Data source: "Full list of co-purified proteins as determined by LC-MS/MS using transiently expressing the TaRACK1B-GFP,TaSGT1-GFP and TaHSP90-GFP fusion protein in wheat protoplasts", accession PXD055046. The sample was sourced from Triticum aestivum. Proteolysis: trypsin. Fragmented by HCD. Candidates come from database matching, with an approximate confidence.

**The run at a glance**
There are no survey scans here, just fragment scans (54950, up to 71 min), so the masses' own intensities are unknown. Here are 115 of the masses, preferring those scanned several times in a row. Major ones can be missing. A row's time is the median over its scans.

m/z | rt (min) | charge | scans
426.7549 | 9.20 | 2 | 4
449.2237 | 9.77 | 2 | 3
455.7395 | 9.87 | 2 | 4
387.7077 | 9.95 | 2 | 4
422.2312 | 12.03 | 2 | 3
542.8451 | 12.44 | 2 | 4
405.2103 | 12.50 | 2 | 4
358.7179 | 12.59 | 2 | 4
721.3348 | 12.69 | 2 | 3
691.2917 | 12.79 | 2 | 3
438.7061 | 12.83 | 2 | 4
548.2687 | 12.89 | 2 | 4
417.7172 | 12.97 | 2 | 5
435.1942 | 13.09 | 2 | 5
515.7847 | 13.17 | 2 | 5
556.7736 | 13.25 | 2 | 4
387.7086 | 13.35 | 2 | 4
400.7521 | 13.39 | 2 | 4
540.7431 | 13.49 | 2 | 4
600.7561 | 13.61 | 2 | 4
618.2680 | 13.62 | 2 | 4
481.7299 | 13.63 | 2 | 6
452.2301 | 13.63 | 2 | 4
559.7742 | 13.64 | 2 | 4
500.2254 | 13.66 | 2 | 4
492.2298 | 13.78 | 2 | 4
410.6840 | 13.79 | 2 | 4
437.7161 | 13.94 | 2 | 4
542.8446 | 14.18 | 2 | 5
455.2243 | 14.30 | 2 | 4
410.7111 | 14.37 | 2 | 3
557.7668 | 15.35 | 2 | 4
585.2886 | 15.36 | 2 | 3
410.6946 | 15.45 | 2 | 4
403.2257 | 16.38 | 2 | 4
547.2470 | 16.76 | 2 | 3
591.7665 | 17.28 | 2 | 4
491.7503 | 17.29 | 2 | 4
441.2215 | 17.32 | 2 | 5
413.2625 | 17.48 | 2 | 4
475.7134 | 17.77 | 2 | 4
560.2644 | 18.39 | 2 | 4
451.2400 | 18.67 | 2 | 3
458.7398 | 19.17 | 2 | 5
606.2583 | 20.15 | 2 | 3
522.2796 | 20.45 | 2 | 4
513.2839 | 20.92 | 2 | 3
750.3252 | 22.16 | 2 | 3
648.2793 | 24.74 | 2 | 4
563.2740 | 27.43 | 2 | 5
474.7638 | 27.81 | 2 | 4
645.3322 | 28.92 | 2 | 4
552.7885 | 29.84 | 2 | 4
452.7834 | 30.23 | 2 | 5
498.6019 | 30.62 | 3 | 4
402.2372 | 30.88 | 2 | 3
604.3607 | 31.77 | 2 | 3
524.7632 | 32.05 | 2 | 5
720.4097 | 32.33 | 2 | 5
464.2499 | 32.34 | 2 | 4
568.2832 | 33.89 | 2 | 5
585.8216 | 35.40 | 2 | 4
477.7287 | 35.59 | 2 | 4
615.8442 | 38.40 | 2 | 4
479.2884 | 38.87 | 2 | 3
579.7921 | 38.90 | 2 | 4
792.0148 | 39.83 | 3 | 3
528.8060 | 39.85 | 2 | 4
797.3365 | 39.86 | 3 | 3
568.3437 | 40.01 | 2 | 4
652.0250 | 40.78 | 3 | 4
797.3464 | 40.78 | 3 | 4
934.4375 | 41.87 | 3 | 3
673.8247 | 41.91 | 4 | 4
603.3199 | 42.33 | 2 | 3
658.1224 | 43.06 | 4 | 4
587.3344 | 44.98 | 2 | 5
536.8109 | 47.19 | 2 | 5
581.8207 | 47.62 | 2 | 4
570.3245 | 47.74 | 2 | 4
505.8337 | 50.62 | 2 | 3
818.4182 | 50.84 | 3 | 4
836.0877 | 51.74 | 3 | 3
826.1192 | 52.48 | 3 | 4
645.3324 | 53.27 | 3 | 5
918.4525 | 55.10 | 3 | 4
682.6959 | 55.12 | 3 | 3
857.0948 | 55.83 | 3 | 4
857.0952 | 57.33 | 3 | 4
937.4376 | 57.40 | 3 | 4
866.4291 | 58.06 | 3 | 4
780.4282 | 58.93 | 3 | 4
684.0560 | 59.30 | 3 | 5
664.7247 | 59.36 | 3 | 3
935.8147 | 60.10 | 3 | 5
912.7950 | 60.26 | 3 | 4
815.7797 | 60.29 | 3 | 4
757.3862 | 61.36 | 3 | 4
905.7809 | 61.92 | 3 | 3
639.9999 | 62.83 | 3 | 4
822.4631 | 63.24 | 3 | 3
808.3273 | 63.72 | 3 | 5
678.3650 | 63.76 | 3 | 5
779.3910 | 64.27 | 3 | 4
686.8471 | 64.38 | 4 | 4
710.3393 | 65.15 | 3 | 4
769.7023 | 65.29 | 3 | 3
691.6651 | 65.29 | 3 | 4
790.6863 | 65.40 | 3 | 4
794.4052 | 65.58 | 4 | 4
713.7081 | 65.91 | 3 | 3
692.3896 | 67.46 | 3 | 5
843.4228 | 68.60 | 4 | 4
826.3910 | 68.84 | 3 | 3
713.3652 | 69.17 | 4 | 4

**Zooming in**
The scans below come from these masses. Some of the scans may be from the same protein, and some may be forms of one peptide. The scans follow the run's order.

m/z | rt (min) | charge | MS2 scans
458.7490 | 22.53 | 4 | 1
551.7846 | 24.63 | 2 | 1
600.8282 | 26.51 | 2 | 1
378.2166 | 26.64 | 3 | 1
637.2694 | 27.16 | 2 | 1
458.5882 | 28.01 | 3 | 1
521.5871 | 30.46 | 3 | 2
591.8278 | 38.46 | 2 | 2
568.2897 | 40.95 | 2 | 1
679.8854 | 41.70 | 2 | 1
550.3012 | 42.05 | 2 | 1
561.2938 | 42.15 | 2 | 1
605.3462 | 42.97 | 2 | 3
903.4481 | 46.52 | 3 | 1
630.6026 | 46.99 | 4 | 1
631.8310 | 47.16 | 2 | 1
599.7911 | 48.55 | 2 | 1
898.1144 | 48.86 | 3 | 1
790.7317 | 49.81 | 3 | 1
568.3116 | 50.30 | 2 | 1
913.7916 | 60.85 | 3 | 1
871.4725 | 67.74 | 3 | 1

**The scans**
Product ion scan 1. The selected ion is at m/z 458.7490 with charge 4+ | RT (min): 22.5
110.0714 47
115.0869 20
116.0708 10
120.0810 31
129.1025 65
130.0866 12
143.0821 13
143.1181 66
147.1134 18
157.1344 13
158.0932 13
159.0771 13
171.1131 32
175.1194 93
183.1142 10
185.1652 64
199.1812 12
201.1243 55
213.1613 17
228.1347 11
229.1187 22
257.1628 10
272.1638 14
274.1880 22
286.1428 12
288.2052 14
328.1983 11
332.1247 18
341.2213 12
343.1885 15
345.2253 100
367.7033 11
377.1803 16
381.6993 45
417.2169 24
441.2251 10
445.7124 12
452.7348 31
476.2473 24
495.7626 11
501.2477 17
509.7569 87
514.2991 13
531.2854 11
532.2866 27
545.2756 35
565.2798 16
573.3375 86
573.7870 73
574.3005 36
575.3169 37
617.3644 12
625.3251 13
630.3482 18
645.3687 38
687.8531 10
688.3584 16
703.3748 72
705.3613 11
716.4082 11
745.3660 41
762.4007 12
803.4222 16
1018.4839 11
Annotated peaks:
175.1194: y1 +R
274.1880: y2 +V
345.2253: y3 +A
573.3375: y5 +DI
625.3251: b6
762.4007: b7 +H
381.6993: b7^2
417.2169: b8^2 +A
452.7348: b9^2 +A
509.7569: b10^2 +N
545.2756: b11^2 +A
573.7870: b12^2 +G
158.0932: y1-NH3
257.1628: y2-NH3
328.1983: y3-NH3
745.3660: b7-NH3
501.2477: b10-NH3^2
565.2798: b12-NH3^2
115.0869: int AA-CO
143.0821: int AA
143.1181: int GL-CO
171.1131: int GL
201.1243: int LD-CO
229.1187: int LD
286.1428: int GLD
110.0714: H immonium
Call: KPAEQAHAANAGLDIAVR (very strong, 99%)
Apparently also in the isolation window: VIQVVSDR [z=2] - b2 213.1613, b3 341.2213, y3 377.1803, y4 476.2473, y5 575.3169, y6 703.3748

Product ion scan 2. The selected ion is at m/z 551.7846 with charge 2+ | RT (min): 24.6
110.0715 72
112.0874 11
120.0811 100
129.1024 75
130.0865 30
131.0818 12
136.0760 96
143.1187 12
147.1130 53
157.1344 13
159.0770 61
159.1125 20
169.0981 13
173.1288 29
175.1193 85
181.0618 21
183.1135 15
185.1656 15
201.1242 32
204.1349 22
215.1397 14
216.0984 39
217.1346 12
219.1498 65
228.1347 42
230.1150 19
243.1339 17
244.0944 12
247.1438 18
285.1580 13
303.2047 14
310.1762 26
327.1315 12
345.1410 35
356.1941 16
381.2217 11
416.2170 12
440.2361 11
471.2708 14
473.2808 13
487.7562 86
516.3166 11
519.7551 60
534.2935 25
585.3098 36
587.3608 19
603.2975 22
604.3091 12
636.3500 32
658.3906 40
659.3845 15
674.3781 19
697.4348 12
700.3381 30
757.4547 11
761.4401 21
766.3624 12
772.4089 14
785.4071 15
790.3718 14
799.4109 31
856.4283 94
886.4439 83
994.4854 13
Annotated peaks:
175.1193: y1 +R
471.2708: y4 +PQA
585.3098: y5 +N
700.3381: y6 +D
799.4109: y7 +V
856.4283: y8 +G
247.1438: b2 +FV
219.1498: a2
327.1315: int DNP
112.0874: R-NH3 immonium
120.0811: F immonium
Call: FVGVDNPQAR (very strong, 99%)

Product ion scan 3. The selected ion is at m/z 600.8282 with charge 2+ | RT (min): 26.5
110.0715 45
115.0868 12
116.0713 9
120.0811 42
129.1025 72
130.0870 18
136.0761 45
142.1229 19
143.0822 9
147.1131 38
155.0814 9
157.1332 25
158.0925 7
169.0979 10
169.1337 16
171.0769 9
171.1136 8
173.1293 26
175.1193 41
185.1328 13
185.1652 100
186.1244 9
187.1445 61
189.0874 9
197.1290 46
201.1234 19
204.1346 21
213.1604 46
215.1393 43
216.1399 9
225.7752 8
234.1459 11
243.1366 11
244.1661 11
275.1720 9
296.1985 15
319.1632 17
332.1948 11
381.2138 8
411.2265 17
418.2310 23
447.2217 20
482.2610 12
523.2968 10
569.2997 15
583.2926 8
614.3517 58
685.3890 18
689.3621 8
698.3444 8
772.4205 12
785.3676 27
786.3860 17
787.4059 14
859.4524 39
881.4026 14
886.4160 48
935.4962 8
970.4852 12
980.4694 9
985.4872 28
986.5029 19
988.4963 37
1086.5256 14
Annotated peaks:
147.1131: y1 +K
204.1346: y2 +G
319.1632: y3 +D
418.2310: y4 +V
614.3517: y6 +PV
685.3890: y7 +A
772.4205: y8 +S
859.4524: y9 +S
988.4963: y10 +E
213.1604: b2 +VL
129.1025: y1-H2O
130.0870: y1-NH3
186.1244: y2-H2O
970.4852: y10-H2O
411.2265: b4-H2O
569.2997: b6-H2O
185.1652: a2
296.1985: int PVV
Call: VLESSAPVVDGK (very strong, 99%)

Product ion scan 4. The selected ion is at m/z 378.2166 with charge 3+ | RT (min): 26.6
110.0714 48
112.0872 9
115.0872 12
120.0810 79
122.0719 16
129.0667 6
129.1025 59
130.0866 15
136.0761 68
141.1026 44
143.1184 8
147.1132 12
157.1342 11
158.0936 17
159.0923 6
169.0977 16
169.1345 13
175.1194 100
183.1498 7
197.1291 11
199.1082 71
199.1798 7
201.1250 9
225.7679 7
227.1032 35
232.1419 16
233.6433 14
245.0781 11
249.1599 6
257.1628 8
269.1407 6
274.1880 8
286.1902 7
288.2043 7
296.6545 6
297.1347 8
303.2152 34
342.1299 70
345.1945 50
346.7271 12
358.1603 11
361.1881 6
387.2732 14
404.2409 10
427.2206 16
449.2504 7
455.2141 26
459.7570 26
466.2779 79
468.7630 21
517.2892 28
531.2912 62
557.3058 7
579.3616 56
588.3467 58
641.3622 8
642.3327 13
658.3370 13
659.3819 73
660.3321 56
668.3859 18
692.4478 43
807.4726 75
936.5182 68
Annotated peaks:
175.1194: y1 +R
303.2152: y2 +K
466.2779: y3 +Y
233.6433: y3^2
579.3616: y4 +L
692.4478: y5 +L
346.7271: y5^2
807.4726: y6 +D
404.2409: y6^2
936.5182: y7 +E
468.7630: y7^2
517.2892: y8^2 +P
345.1945: y8^3
197.1291: b2 +VP
158.0936: y1-NH3
286.1902: y2-NH3
449.2504: y3-NH3
459.7570: y7-H2O^2
169.1345: a2
342.1299: int PED
358.1603: int EDL
455.2141: int PEDL
112.0872: R-NH3 immonium
136.0761: Y immonium
Call: VPEDLLYKR (very strong, 99%)

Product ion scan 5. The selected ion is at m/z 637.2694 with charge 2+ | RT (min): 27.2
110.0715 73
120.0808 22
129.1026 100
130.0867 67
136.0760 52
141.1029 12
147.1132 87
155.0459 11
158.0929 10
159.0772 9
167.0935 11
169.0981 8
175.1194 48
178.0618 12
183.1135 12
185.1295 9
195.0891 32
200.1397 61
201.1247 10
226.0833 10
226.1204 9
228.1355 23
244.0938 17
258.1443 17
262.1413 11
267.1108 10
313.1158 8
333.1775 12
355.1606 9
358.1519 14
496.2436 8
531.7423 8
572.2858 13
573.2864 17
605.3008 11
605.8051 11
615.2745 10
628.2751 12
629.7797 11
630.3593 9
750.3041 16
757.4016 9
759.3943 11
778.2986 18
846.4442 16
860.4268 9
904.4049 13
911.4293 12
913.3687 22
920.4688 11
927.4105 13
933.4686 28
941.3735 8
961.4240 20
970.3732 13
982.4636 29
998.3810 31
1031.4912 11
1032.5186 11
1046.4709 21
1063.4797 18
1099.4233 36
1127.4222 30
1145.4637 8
Annotated peaks: -
Call: unknown

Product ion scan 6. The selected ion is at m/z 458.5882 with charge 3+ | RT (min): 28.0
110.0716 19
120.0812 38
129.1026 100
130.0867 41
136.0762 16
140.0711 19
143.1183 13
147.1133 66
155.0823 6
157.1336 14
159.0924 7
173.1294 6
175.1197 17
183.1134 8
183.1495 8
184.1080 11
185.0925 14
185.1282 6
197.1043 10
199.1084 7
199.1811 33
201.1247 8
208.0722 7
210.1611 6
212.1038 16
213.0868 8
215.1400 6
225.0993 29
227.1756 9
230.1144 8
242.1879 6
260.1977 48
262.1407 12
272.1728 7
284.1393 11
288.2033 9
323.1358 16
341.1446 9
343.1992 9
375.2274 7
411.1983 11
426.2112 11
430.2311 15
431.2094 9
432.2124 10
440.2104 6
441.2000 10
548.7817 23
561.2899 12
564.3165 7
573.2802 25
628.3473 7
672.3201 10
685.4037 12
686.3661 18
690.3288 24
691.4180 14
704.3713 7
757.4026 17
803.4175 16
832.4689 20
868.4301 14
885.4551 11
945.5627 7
Annotated peaks:
147.1133: y1 +K
260.1977: y2 +I
375.2274: y3 +D
685.4037: y6 +GRP
343.1992: y6^2
832.4689: y7 +F
945.5627: y8 +L
230.1144: b2 +QT
129.1026: y1-H2O
130.0867: y1-NH3
242.1879: y2-H2O
564.3165: y10-NH3^2
212.1038: b2-H2O
213.0868: b2-NH3
341.1446: b3-NH3
411.1983: b4-H2O
885.4551: b8-NH3
548.7817: b10-H2O^2
426.2112: int GRPD
120.0812: F immonium
Call: QTQALFGRPDIK (very strong, 99%)

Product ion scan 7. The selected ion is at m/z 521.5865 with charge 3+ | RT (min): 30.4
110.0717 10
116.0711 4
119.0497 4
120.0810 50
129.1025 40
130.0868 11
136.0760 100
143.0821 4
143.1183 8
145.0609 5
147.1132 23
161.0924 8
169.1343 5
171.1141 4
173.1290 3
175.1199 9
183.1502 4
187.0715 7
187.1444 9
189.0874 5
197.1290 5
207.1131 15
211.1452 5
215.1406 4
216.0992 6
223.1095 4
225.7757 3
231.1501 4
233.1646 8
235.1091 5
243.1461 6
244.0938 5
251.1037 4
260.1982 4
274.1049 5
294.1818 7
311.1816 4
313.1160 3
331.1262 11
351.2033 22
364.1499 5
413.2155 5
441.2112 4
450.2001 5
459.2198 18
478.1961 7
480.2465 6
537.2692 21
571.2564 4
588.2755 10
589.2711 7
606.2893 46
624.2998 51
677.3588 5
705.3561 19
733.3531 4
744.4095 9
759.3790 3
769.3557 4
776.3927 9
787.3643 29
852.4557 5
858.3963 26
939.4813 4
Annotated peaks:
147.1132: y1 +K
294.1818: y2 +F
351.2033: y3 +G
480.2465: y4 +E
537.2692: y5 +G
624.2998: y6 +S
787.3643: y7 +Y
858.3963: y8 +A
243.1461: b2 +KN
459.2198: b4 +TD
606.2893: b5 +F
705.3561: b6 +V
776.3927: b7 +A
129.1025: y1-H2O
130.0868: y1-NH3
769.3557: y7-H2O
441.2112: b4-H2O
588.2755: b5-H2O
677.3588: a6
143.1183: int VA-CO
145.0609: int SG
171.1141: int VA
187.0715: int GE
207.1131: int AY-CO
216.0992: int NT
223.1095: int YS-CO
235.1091: int AY
244.0938: int GEG
251.1037: int YS
274.1049: int SGE
313.1160: int NTD-H2O
331.1262: int NTD
364.1499: int TDF
478.1961: int NTDF
120.0810: F immonium
136.0760: Y immonium
Call: KNTDFVAYSGEGFK (very strong, 99%)

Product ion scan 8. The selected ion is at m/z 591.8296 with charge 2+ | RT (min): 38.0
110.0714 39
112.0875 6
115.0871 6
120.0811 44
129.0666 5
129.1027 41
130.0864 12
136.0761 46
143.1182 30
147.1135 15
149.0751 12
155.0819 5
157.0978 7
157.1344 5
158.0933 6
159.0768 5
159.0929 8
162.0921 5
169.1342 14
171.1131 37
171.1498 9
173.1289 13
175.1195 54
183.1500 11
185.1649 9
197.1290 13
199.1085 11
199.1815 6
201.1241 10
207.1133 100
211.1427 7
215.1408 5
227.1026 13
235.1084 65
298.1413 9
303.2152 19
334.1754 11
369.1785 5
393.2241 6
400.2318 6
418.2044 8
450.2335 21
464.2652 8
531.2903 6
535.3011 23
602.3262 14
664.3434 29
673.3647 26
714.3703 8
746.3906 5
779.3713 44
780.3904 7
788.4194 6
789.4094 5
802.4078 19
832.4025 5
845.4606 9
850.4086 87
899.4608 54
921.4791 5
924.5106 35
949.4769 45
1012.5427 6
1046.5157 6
Annotated peaks:
175.1195: y1 +R
418.2044: y4 +GAD
531.2903: y5 +L
602.3262: y6 +A
673.3647: y7 +A
802.4078: y8 +E
899.4608: y9 +P
450.2335: y9^2
1012.5427: y10 +L
171.1131: b2 +AV
158.0933: y1-NH3
143.1182: a2
298.1413: int PEA
369.1785: int PEAA
112.0875: R-NH3 immonium
Call: AVLPEAALGADR (very strong, 99%)
Apparently also in the isolation window: SFVADEAAFAR [z=2] - b2 235.1084, b3 334.1754, y3 393.2241, y4 464.2652, y5 535.3011, y6 664.3434, y7 779.3713, y8 850.4086, y9 949.4769

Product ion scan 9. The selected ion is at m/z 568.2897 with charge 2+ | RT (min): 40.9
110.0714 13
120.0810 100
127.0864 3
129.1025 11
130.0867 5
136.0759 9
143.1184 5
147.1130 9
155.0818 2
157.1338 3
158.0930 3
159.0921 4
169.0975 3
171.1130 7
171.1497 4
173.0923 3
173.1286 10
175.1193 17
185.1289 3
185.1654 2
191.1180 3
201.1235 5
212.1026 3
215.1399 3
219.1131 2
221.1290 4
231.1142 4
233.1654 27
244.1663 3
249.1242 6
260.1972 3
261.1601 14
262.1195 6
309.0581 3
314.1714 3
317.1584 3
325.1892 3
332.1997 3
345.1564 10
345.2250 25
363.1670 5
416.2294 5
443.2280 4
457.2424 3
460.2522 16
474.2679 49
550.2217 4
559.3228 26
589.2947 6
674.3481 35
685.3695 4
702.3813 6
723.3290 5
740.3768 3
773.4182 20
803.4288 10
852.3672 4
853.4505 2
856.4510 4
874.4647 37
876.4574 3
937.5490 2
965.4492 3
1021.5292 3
Annotated peaks: -
Call: no confident match

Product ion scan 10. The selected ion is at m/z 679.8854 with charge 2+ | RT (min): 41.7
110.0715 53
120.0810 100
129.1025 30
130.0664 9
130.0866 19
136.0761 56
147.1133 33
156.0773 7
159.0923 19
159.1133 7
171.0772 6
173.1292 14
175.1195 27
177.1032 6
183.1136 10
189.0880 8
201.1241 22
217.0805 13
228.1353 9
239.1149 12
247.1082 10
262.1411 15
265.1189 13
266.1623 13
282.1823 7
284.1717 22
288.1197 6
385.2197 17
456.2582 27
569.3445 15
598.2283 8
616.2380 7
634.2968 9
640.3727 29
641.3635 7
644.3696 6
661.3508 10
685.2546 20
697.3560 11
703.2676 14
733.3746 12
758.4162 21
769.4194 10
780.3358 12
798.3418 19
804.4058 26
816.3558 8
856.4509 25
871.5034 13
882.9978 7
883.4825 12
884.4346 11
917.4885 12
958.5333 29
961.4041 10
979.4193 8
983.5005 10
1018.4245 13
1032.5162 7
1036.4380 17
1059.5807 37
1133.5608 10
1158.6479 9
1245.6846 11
Annotated peaks:
175.1195: y1 +R
644.3696: y5
758.4162: y6 +N
871.5034: y7 +L
958.5333: y8 +S
1059.5807: y9 +T
1158.6479: y10 +V
1245.6846: y11 +S
201.1241: b2 +IS
183.1136: b2-H2O
282.1823: b3-H2O
173.1292: a2
Call: ISVTSLNQEIVR (very strong, 99%)
Apparently also in the isolation window: LNTDIAVMNVDR [z=2] - b2 228.1353, y5 634.2968, y7 804.4058, y8 917.4885, y9 1032.5162, y10 1133.5608

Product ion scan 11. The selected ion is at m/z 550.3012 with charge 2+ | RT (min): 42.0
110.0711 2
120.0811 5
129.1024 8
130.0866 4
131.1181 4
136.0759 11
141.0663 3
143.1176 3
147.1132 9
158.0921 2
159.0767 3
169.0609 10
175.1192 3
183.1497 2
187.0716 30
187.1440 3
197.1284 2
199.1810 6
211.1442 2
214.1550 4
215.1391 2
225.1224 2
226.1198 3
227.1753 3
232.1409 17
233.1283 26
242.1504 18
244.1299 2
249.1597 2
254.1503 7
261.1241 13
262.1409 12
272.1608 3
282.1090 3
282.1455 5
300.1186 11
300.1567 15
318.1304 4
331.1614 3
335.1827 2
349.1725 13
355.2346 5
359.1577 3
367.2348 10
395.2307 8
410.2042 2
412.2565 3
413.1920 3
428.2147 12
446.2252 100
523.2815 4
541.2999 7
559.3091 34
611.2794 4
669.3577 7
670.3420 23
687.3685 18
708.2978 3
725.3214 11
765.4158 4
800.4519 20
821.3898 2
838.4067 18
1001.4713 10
Annotated peaks:
147.1132: y1 +K
262.1409: y2 +D
349.1725: y3 +S
446.2252: y4 +P
559.3091: y5 +L
687.3685: y6 +Q
800.4519: y7 +L
187.0716: b2 +EG
300.1567: b3 +L
541.2999: b5 +LQ
129.1024: y1-H2O
130.0866: y1-NH3
244.1299: y2-H2O
331.1614: y3-H2O
428.2147: y4-H2O
669.3577: y6-H2O
670.3420: y6-NH3
335.1827: y6-H2O^2
169.0609: b2-H2O
282.1455: b3-H2O
395.2307: b4-H2O
159.0767: a2
272.1608: a3
183.1497: int LP-CO
199.1810: int LL-CO
211.1442: int LP
214.1550: int LQ-CO
227.1753: int LL
242.1504: int LQ
282.1090: int PSD-H2O
300.1186: int PSD
355.2346: int LLQ
412.2565: int GLLQ
Call: EGLLQLPSDK (very strong, 99%)

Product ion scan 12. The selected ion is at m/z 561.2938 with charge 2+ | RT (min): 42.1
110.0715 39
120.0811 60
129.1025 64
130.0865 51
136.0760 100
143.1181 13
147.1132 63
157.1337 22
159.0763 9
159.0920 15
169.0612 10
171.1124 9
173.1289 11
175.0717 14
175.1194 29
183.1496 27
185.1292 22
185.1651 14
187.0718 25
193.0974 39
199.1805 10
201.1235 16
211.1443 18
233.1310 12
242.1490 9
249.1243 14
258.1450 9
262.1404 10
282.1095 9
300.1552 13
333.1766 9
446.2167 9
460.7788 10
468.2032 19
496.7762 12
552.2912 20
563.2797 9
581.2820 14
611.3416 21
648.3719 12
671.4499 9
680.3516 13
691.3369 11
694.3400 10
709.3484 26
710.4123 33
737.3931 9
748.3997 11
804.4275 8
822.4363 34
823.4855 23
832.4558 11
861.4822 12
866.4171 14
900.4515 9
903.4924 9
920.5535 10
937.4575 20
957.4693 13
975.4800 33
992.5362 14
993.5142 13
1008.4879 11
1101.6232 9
Relative to scan 11, the neutral mass is about 21.99 Da heavier. Recurring here: that scan's b2, b3 and y1. Moved by the same mass: scan 11's y4 to 468.2032, y5 to 581.2820, y6 to 709.3484, y7 to 822.4363.
Annotated peaks:
147.1132: y1 +K
468.2032: y4 +PSD(na)
581.2820: y5 +L
709.3484: y6 +Q
822.4363: y7 +L
992.5362: y9 +GL
496.7762: y9^2
187.0718: b2 +EG
300.1552: b3 +L
975.4800: b9
129.1025: y1-H2O
130.0865: y1-NH3
563.2797: y5-H2O
691.3369: y6-H2O
804.4275: y7-H2O
169.0612: b2-H2O
957.4693: b9-H2O
159.0763: a2
552.2912: p-H2O^2
Call: EGLLQLPSDK plus a sodium ion in place of a proton (+21.982 Da), site not determined (strong, 90%)

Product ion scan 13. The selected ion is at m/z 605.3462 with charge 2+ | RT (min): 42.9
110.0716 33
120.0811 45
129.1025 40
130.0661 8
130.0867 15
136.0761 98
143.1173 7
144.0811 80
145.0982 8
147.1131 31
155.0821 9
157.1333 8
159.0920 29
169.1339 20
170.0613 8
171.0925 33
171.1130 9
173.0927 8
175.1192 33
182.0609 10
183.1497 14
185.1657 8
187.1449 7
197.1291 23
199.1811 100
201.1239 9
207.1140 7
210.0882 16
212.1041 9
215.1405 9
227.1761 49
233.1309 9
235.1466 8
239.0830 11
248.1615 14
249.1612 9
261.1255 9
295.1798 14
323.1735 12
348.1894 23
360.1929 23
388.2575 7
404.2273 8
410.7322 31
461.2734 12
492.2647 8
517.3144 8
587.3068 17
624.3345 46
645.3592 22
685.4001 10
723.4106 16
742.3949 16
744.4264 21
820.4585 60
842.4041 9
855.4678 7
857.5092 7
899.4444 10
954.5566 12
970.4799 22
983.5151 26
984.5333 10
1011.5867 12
Annotated peaks:
147.1131: y1 +K
348.1894: y3 +NS
461.2734: y4 +L
624.3345: y5 +Y
723.4106: y6 +V
820.4585: y7 +P
410.7322: y7^2
983.5151: y8 +Y
492.2647: y8^2
227.1761: b2 +II
129.1025: y1-H2O
130.0867: y1-NH3
199.1811: a2
360.1929: int YPV
136.0761: Y immonium
Call: IIYPVYLNSK (weak, 50%); else ILYPVYINSK (weak, 50%)

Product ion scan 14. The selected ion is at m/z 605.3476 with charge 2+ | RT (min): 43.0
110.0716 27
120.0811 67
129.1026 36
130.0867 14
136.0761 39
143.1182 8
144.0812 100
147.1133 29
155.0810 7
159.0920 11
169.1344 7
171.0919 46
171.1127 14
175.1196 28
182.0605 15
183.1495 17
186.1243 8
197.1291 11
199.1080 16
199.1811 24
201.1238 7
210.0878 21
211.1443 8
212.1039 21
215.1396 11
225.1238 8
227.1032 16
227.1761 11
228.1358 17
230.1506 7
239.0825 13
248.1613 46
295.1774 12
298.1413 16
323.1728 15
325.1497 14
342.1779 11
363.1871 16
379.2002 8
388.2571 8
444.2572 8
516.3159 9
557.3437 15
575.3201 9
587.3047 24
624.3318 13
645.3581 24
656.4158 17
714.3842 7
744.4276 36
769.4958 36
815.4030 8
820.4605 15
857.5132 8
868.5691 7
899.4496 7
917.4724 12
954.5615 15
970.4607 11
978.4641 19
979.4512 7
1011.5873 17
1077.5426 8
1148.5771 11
Annotated peaks:
147.1133: y1 +K
624.3318: y5
820.4605: y7 +PV
227.1761: b2 +II
129.1026: y1-H2O
130.0867: y1-NH3
199.1811: a2
136.0761: Y immonium
Call: IIYPVYLNSK (weak, 45%); else ILYPVYINSK (weak, 45%)

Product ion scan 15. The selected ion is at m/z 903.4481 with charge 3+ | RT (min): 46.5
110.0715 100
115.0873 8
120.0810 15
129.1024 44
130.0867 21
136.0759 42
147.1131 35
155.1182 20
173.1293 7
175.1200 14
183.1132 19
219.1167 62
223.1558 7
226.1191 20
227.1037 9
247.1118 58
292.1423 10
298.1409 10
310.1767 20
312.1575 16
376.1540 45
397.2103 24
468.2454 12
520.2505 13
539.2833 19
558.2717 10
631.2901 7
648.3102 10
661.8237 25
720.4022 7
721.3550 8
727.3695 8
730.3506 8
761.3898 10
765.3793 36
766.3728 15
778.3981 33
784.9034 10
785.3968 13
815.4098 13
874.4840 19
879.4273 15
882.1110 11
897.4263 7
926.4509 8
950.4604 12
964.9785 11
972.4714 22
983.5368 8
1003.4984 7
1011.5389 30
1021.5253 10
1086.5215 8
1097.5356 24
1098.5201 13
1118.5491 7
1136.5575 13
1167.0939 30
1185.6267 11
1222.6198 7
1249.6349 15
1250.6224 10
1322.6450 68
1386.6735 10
Annotated peaks:
147.1131: y1 +K
310.1767: y2 +Y
397.2103: y3 +S
468.2454: y4 +A
539.2833: y5 +A
765.3793: y7 +PE
879.4273: y8 +N
950.4604: y9 +A
1097.5356: y10 +F
1322.6450: y12 +PQ
661.8237: y12^2
730.3506: y13^2 +H
964.9785: y17^2
1021.5253: y18^2 +L
1118.5491: y20^2 +GH
1167.0939: y21^2 +P
778.3981: y21^3
247.1118: b2 +M(ox)V
376.1540: b3 +E
1136.5575: b10
1249.6349: b11 +L
1386.6735: b12 +H
972.4714: b17^2
129.1024: y1-H2O
130.0867: y1-NH3
721.3550: y13-H2O^2
1222.6198: y22-H2O^2
183.1132: b2-CH4SO
312.1575: b3-CH4SO
1185.6267: b11-CH4SO
219.1167: a2
882.1110: p-CH4SO^3
897.4263: p-H2O^3
226.1191: int PQ
227.1037: int EP
292.1423: int PGH
298.1409: int PEA
520.2505: int PGHLD
558.2717: int PQFAN
648.3102: int PGHLDQ
110.0715: H immonium
120.0810: F immonium
136.0759: Y immonium
Call: M(ox)VEPGHLDQLLHPQFANPEAASYK (strong, 90%)

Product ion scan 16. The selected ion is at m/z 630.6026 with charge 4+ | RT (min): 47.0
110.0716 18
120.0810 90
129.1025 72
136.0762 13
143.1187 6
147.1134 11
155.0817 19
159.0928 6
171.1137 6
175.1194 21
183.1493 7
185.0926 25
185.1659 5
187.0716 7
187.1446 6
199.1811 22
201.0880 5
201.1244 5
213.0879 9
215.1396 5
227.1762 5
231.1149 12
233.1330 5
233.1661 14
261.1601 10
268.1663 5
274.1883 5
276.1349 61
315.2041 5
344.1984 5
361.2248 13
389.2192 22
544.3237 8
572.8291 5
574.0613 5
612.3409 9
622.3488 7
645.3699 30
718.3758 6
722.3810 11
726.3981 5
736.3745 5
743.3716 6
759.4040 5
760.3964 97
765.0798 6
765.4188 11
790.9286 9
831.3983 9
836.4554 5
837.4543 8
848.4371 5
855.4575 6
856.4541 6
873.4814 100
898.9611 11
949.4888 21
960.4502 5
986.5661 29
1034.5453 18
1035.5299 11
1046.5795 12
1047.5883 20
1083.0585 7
Annotated peaks:
175.1194: y1 +R
718.3758: y6
612.3409: y10^2
726.3981: y12^2 +ID
790.9286: y13^2 +E
848.4371: y14^2 +D
898.9611: y15^2 +T
949.4888: y16^2 +T
1034.5453: y18^2 +GI
1083.0585: y19^2 +P
722.3810: y19^3
765.0798: y20^3 +K
574.0613: y20^4
227.1762: b2 +II
199.1811: a2
110.0716: H immonium
765.4188: y20^3+i
Call: IIKPGITTDEIDRVIHEETIAR (very strong, 99%)

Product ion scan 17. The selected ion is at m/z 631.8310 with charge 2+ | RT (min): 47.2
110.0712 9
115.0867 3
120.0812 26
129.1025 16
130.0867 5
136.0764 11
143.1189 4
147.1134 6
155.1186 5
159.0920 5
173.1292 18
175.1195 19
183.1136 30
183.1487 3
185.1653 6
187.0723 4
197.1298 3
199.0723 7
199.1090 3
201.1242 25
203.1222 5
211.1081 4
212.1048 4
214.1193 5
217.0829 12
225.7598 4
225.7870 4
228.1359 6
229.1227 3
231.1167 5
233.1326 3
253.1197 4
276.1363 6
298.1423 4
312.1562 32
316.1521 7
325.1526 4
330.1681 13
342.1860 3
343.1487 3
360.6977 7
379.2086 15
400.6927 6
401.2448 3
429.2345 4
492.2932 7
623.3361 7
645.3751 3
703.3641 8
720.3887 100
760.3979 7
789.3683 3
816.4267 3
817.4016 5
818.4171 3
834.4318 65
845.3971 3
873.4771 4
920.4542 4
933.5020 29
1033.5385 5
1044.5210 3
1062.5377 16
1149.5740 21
Annotated peaks:
175.1195: y1 +R
379.2086: y3 +GF
492.2932: y4 +L
623.3361: y5 +M
720.3887: y6 +P
360.6977: y6^2
834.4318: y7 +N
933.5020: y8 +V
1062.5377: y9 +E
1149.5740: y10 +S
201.1242: b2 +LS
330.1681: b3 +E
429.2345: b4 +V
703.3641: y6-NH3
817.4016: y7-NH3
183.1136: b2-H2O
312.1562: b3-H2O
173.1292: a2
199.0723: int SE-H2O
212.1048: int NP
214.1193: int VN
217.0829: int SE
298.1423: int SEV-H2O
316.1521: int SEV
342.1860: int PML
120.0812: F immonium
Call: LSEVNPMLGFR (very strong, 99%)

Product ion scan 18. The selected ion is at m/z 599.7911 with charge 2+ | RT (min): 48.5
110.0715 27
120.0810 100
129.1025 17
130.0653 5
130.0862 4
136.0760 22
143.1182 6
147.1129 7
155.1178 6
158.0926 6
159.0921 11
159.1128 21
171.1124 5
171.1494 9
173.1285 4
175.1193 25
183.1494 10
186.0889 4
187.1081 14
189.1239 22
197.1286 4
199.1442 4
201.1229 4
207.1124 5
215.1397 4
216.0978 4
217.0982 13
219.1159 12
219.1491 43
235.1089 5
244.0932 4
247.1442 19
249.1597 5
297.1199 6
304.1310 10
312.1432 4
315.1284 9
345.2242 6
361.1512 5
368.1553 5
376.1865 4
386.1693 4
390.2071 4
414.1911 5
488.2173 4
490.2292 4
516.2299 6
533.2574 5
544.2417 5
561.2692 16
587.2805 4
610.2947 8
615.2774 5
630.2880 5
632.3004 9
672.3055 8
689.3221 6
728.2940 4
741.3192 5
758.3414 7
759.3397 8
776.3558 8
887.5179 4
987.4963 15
Annotated peaks:
189.1239: y2 +VA
247.1442: b2 +FV
376.1865: b3 +E
490.2292: b4 +N
561.2692: b5 +A
632.3004: b6 +A
689.3221: b7 +G
776.3558: b8 +S
171.1124: y2-H2O
544.2417: b5-NH3
615.2774: b6-NH3
672.3055: b7-NH3
758.3414: b8-H2O
759.3397: b8-NH3
219.1491: a2
158.0926: int NA-CO
159.1128: int SV-CO
186.0889: int NA
187.1081: int SV
207.1124: int SF-CO
216.0978: int AGS
217.0982: int SF-H2O
235.1089: int SF
244.0932: int EN
297.1199: int ENA-H2O
315.1284: int ENA
386.1693: int ENAA
120.0810: F immonium
Call: FVENAAGSFSVA (very strong, 99%)

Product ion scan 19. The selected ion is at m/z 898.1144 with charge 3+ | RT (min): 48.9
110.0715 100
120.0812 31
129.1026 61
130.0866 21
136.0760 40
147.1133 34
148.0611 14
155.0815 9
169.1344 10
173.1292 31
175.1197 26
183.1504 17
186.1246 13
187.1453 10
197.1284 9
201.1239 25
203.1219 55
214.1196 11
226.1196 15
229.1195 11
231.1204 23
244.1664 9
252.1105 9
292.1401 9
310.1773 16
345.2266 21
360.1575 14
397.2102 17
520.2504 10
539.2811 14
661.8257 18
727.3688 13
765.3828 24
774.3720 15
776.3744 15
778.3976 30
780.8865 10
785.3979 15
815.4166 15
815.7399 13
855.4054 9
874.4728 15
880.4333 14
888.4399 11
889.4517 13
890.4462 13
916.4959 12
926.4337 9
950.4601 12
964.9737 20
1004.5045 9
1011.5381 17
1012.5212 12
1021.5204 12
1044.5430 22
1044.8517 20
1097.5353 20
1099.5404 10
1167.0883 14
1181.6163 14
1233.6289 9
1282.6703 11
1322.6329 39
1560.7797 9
Relative to scan 15, this peptide measures about 16.00 Da lighter. The peaks in common include scan 15's y9, y10, y12, y12^2, y17^2, y18^2, y21^2 and y21^3. Shifted by that mass: that scan's b3 to 360.1575, b11 to 1233.6289.
Annotated peaks:
147.1133: y1 +K
310.1773: y2 +Y
397.2102: y3 +S
539.2811: y5 +AA
765.3828: y7 +PE
950.4601: y9 +AN
1097.5353: y10 +F
1322.6329: y12 +PQ
661.8257: y12^2
964.9737: y17^2
1021.5204: y18^2 +L
1167.0883: y21^2 +PGH
778.3976: y21^3
231.1204: b2 +MV
360.1575: b3 +E
1233.6289: b11
129.1026: y1-H2O
130.0866: y1-NH3
1012.5212: y18-H2O^2
1004.5045: b18-NH3^2
203.1219: a2
155.0815: int PG
201.1239: int VE-CO
226.1196: int PQ
229.1195: int VE
292.1401: int PGH
520.2504: int PGHLD
110.0715: H immonium
120.0812: F immonium
136.0760: Y immonium
Call: MVEPGHLDQLLHPQFANPEAASYK (very strong, 99%)

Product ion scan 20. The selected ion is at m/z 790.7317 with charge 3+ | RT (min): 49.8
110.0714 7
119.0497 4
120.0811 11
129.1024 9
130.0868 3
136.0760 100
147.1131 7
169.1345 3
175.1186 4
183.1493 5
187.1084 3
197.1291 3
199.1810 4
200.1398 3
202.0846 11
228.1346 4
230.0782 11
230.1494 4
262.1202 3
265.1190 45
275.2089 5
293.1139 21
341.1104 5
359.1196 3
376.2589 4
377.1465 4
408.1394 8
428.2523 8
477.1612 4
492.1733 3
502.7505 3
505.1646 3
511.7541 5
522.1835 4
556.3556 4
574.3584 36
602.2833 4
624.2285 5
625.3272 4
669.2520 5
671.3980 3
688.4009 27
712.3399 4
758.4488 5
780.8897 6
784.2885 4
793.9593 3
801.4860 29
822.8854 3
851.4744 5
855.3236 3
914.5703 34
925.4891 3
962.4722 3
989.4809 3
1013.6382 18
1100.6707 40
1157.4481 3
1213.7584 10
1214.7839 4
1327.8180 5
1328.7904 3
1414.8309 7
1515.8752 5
Annotated peaks:
147.1131: y1 +K
275.2089: y2 +K
376.2589: y3 +T
574.3584: y5 +PT
688.4009: y6 +N
801.4860: y7 +I
914.5703: y8 +I
1013.6382: y9 +V
1100.6707: y10 +S
1213.7584: y11 +L
1327.8180: y12 +N
1414.8309: y13 +S
1515.8752: y14 +T
758.4488: y14^2
793.9593: y15^2 +A
851.4744: y16^2 +D
293.1139: b2 +YE
408.1394: b3 +D
522.1835: b4 +N
669.2520: b5 +F
784.2885: b6 +D
855.3236: b7 +A
1157.4481: b10 +TSN
129.1024: y1-H2O
130.0868: y1-NH3
230.1494: y4-H2O^2
556.3556: y5-H2O
505.1646: b4-NH3
265.1190: a2
187.1084: int SV
200.1398: int NL-CO
202.0846: int SN
228.1346: int NL
230.0782: int DN
262.1202: int NF
341.1104: int EDN-H2O
359.1196: int EDN
377.1465: int DNF
428.2523: int PTTK
492.1733: int DNFD
120.0811: F immonium
136.0760: Y immonium
Call: YEDNFDATSNLSVIINPTTKK (very strong, 99%)

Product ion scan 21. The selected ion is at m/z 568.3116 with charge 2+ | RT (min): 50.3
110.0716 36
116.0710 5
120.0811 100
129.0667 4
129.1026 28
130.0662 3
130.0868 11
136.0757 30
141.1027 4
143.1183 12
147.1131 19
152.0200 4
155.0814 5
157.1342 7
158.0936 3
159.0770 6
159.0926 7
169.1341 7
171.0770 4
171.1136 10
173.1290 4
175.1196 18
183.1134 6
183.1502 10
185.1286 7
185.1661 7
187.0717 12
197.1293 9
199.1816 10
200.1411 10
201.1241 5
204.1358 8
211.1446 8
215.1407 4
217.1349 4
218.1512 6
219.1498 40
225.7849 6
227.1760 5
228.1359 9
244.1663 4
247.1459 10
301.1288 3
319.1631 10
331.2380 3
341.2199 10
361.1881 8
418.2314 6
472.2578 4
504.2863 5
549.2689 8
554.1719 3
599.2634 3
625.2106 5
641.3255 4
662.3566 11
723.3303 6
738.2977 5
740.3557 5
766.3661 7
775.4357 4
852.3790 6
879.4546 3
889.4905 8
Annotated peaks: -
Call: not identified

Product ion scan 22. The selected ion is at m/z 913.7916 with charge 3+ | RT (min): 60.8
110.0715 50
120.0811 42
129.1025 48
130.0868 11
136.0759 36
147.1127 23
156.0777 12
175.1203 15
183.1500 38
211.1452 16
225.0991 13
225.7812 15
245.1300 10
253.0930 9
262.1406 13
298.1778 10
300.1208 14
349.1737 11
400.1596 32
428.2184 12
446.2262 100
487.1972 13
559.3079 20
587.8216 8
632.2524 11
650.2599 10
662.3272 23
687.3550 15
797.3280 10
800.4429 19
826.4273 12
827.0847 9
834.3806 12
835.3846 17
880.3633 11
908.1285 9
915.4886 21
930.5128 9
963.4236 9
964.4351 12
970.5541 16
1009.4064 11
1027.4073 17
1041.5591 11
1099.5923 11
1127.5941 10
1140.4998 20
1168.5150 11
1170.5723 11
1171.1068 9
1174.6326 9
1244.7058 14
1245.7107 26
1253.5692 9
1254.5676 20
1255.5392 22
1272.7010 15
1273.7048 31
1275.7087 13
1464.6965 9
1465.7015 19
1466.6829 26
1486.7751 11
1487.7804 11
Relative to scan 11, this peptide measures about 1639.77 Da heavier. Recurring here: scan 11's y1, y2, y3, y4, y5, y6 and y7.
Annotated peaks:
147.1127: y1 +K
262.1406: y2 +D
349.1737: y3 +S
446.2262: y4 +P
559.3079: y5 +L
687.3550: y6 +Q
800.4429: y7 +L
970.5541: y9 +GL
1099.5923: y10 +E
1486.7751: y14
826.4273: y22^3
400.1596: b3 +FDH
487.1972: b4 +S
650.2599: b5 +Y
797.3280: b6 +F
1027.4073: b8 +TE
1140.4998: b9 +L
1253.5692: b10 +L
129.1025: y1-H2O
130.0868: y1-NH3
428.2184: y4-H2O
632.2524: b5-H2O
880.3633: b7-H2O
1009.4064: b8-H2O
908.1285: p-NH3^3
183.1500: int LP-CO
211.1452: int LP
225.0991: int HS
253.0930: int DH
298.1778: int LPS
300.1208: int PSD
110.0715: H immonium
120.0811: F immonium
136.0759: Y immonium
1487.7804: y14+i
Call: FDHSYFTELLSGDKEGLLQLPSDK (very strong, 99%)

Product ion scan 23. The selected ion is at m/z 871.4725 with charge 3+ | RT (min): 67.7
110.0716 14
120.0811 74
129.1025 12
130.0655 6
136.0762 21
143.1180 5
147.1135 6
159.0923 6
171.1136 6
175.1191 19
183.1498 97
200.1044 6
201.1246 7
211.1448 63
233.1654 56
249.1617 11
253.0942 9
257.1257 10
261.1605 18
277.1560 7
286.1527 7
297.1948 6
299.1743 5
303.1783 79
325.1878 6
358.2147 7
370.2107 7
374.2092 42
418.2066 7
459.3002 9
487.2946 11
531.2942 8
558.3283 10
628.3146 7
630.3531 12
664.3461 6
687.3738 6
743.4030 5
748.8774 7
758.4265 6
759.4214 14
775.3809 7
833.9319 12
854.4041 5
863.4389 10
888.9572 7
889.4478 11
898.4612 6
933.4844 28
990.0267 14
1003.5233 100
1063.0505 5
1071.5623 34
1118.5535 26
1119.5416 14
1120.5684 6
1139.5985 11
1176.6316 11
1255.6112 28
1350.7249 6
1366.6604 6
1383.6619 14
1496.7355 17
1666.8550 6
Annotated peaks:
175.1191: y1 +R
303.1783: y2 +Q
418.2066: y3 +D
531.2942: y4 +L
630.3531: y5 +V
1003.5233: y8 +PFE
1118.5535: y9 +D
1255.6112: y10 +H
628.3146: y10^2
1383.6619: y11 +Q
1496.7355: y12 +L
748.8774: y12^2
1666.8550: y14 +GI
833.9319: y14^2
933.4844: y16^2 +AQ
990.0267: y17^2 +L
1071.5623: y18^2 +Y
1176.6316: y20^2 +PI
261.1605: b2 +FL
358.2147: b3 +P
286.1527: y2-NH3
889.4478: y7-NH3
1366.6604: y11-NH3
888.9572: y15-H2O^2
1063.0505: y18-NH3^2
233.1654: a2
143.1180: int GI-CO
171.1136: int GI
183.1498: int LP-CO
200.1044: int AQ
211.1448: int LP
249.1617: int IY-CO
253.0942: int HD
257.1257: int AQG
277.1560: int IY
299.1743: int QGI
370.2107: int LAQG
374.2092: int PIY
487.2946: int LPIY
558.3283: int PIYLA
110.0716: H immonium
120.0811: F immonium
136.0762: Y immonium
Call: FLPIYLAQGILQHDPFEVLDQR (strong, 90%)

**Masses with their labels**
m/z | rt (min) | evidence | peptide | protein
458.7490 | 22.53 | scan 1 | KPAEQAHAANAGLDIAVR | L-ascorbate peroxidase (A0A3B6JL78)
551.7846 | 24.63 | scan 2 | FVGVDNPQAR | Riboflavin biosynthesis protein PYRR, chloroplastic (A0A3B6PT01)
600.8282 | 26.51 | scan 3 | VLESSAPVVDGK | PSBP
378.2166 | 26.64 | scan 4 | VPEDLLYKR | Uncharacterized protein (A0A9R1JI35)
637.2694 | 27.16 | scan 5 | unknown | -
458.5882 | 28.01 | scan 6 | QTQALFGRPDIK | Uncharacterized protein (A0A9R1JI35)
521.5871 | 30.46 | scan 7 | KNTDFVAYSGEGFK | PSBP
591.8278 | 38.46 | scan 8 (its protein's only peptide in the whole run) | AVLPEAALGADR | Ribosome-binding factor A (A0A9R1MFC5) (rests on one peptide)
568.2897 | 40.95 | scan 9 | unknown | -
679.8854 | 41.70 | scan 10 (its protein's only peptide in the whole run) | ISVTSLNQEIVR | Isopentenyl phosphate kinase (A0A9R1JV81) (rests on one peptide)
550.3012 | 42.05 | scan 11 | EGLLQLPSDK | L-ascorbate peroxidase (A0A3B6JL78)
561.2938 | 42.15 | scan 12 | EGLLQLPSDK + a sodium ion in place of a proton (+21.982 Da) (site open) | L-ascorbate peroxidase (A0A3B6JL78)
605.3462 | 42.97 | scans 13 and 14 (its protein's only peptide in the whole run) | IIYPVYLNSK (I or L uncertain) | Signal recognition particle 19 kDa protein (A0A3B6SFA3) (rests on one peptide)
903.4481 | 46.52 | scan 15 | M(ox)VEPGHLDQLLHPQFANPEAASYK | Pyruvate, phosphate dikinase (A0A3B5YYS5)
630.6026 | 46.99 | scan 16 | IIKPGITTDEIDRVIHEETIAR | Methionine aminopeptidase (A0A9R1DN97)
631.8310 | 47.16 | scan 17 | LSEVNPMLGFR | Pyruvate, phosphate dikinase (A0A3B5YYS5)
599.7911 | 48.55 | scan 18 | FVENAAGSFSVA | PSBP
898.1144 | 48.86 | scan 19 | MVEPGHLDQLLHPQFANPEAASYK | Pyruvate, phosphate dikinase (A0A3B5YYS5)
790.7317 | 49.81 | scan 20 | YEDNFDATSNLSVIINPTTKK | PSBP
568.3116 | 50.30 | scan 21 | unknown | -
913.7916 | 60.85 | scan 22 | FDHSYFTELLSGDKEGLLQLPSDK | L-ascorbate peroxidase (A0A3B6JL78)
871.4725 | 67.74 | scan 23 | FLPIYLAQGILQHDPFEVLDQR | Pyruvate, phosphate dikinase (A0A3B5YYS5)

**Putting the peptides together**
- Scans 1, 11, 12 and 22: 3 peptides of L-ascorbate peroxidase (LOC123097814, A0A3B6JL78). These scans cover residues 62-79 and 186-209 of its 250 residues.
- Scans 3, 7, 18 and 20: 4 peptides of Oxygen-evolving enhancer protein 2, chloroplastic (PSBP, Q00434). These scans cover residues 87-100, 122-142, 186-197 and 247-258 of its 258 residues.
- Scans 4 and 6: 2 peptides of Uncharacterized protein (CAMPLR22A2D_LOCUS4438, A0A9R1JI35). These scans cover residues 118-126 and 329-340 of its 392 residues.
- Scans 15, 17, 19 and 23: 3 peptides of Pyruvate, phosphate dikinase (LOC123132411, A0A3B5YYS5). These scans cover residues 431-454, 724-734 and 853-874 of its 939 residues.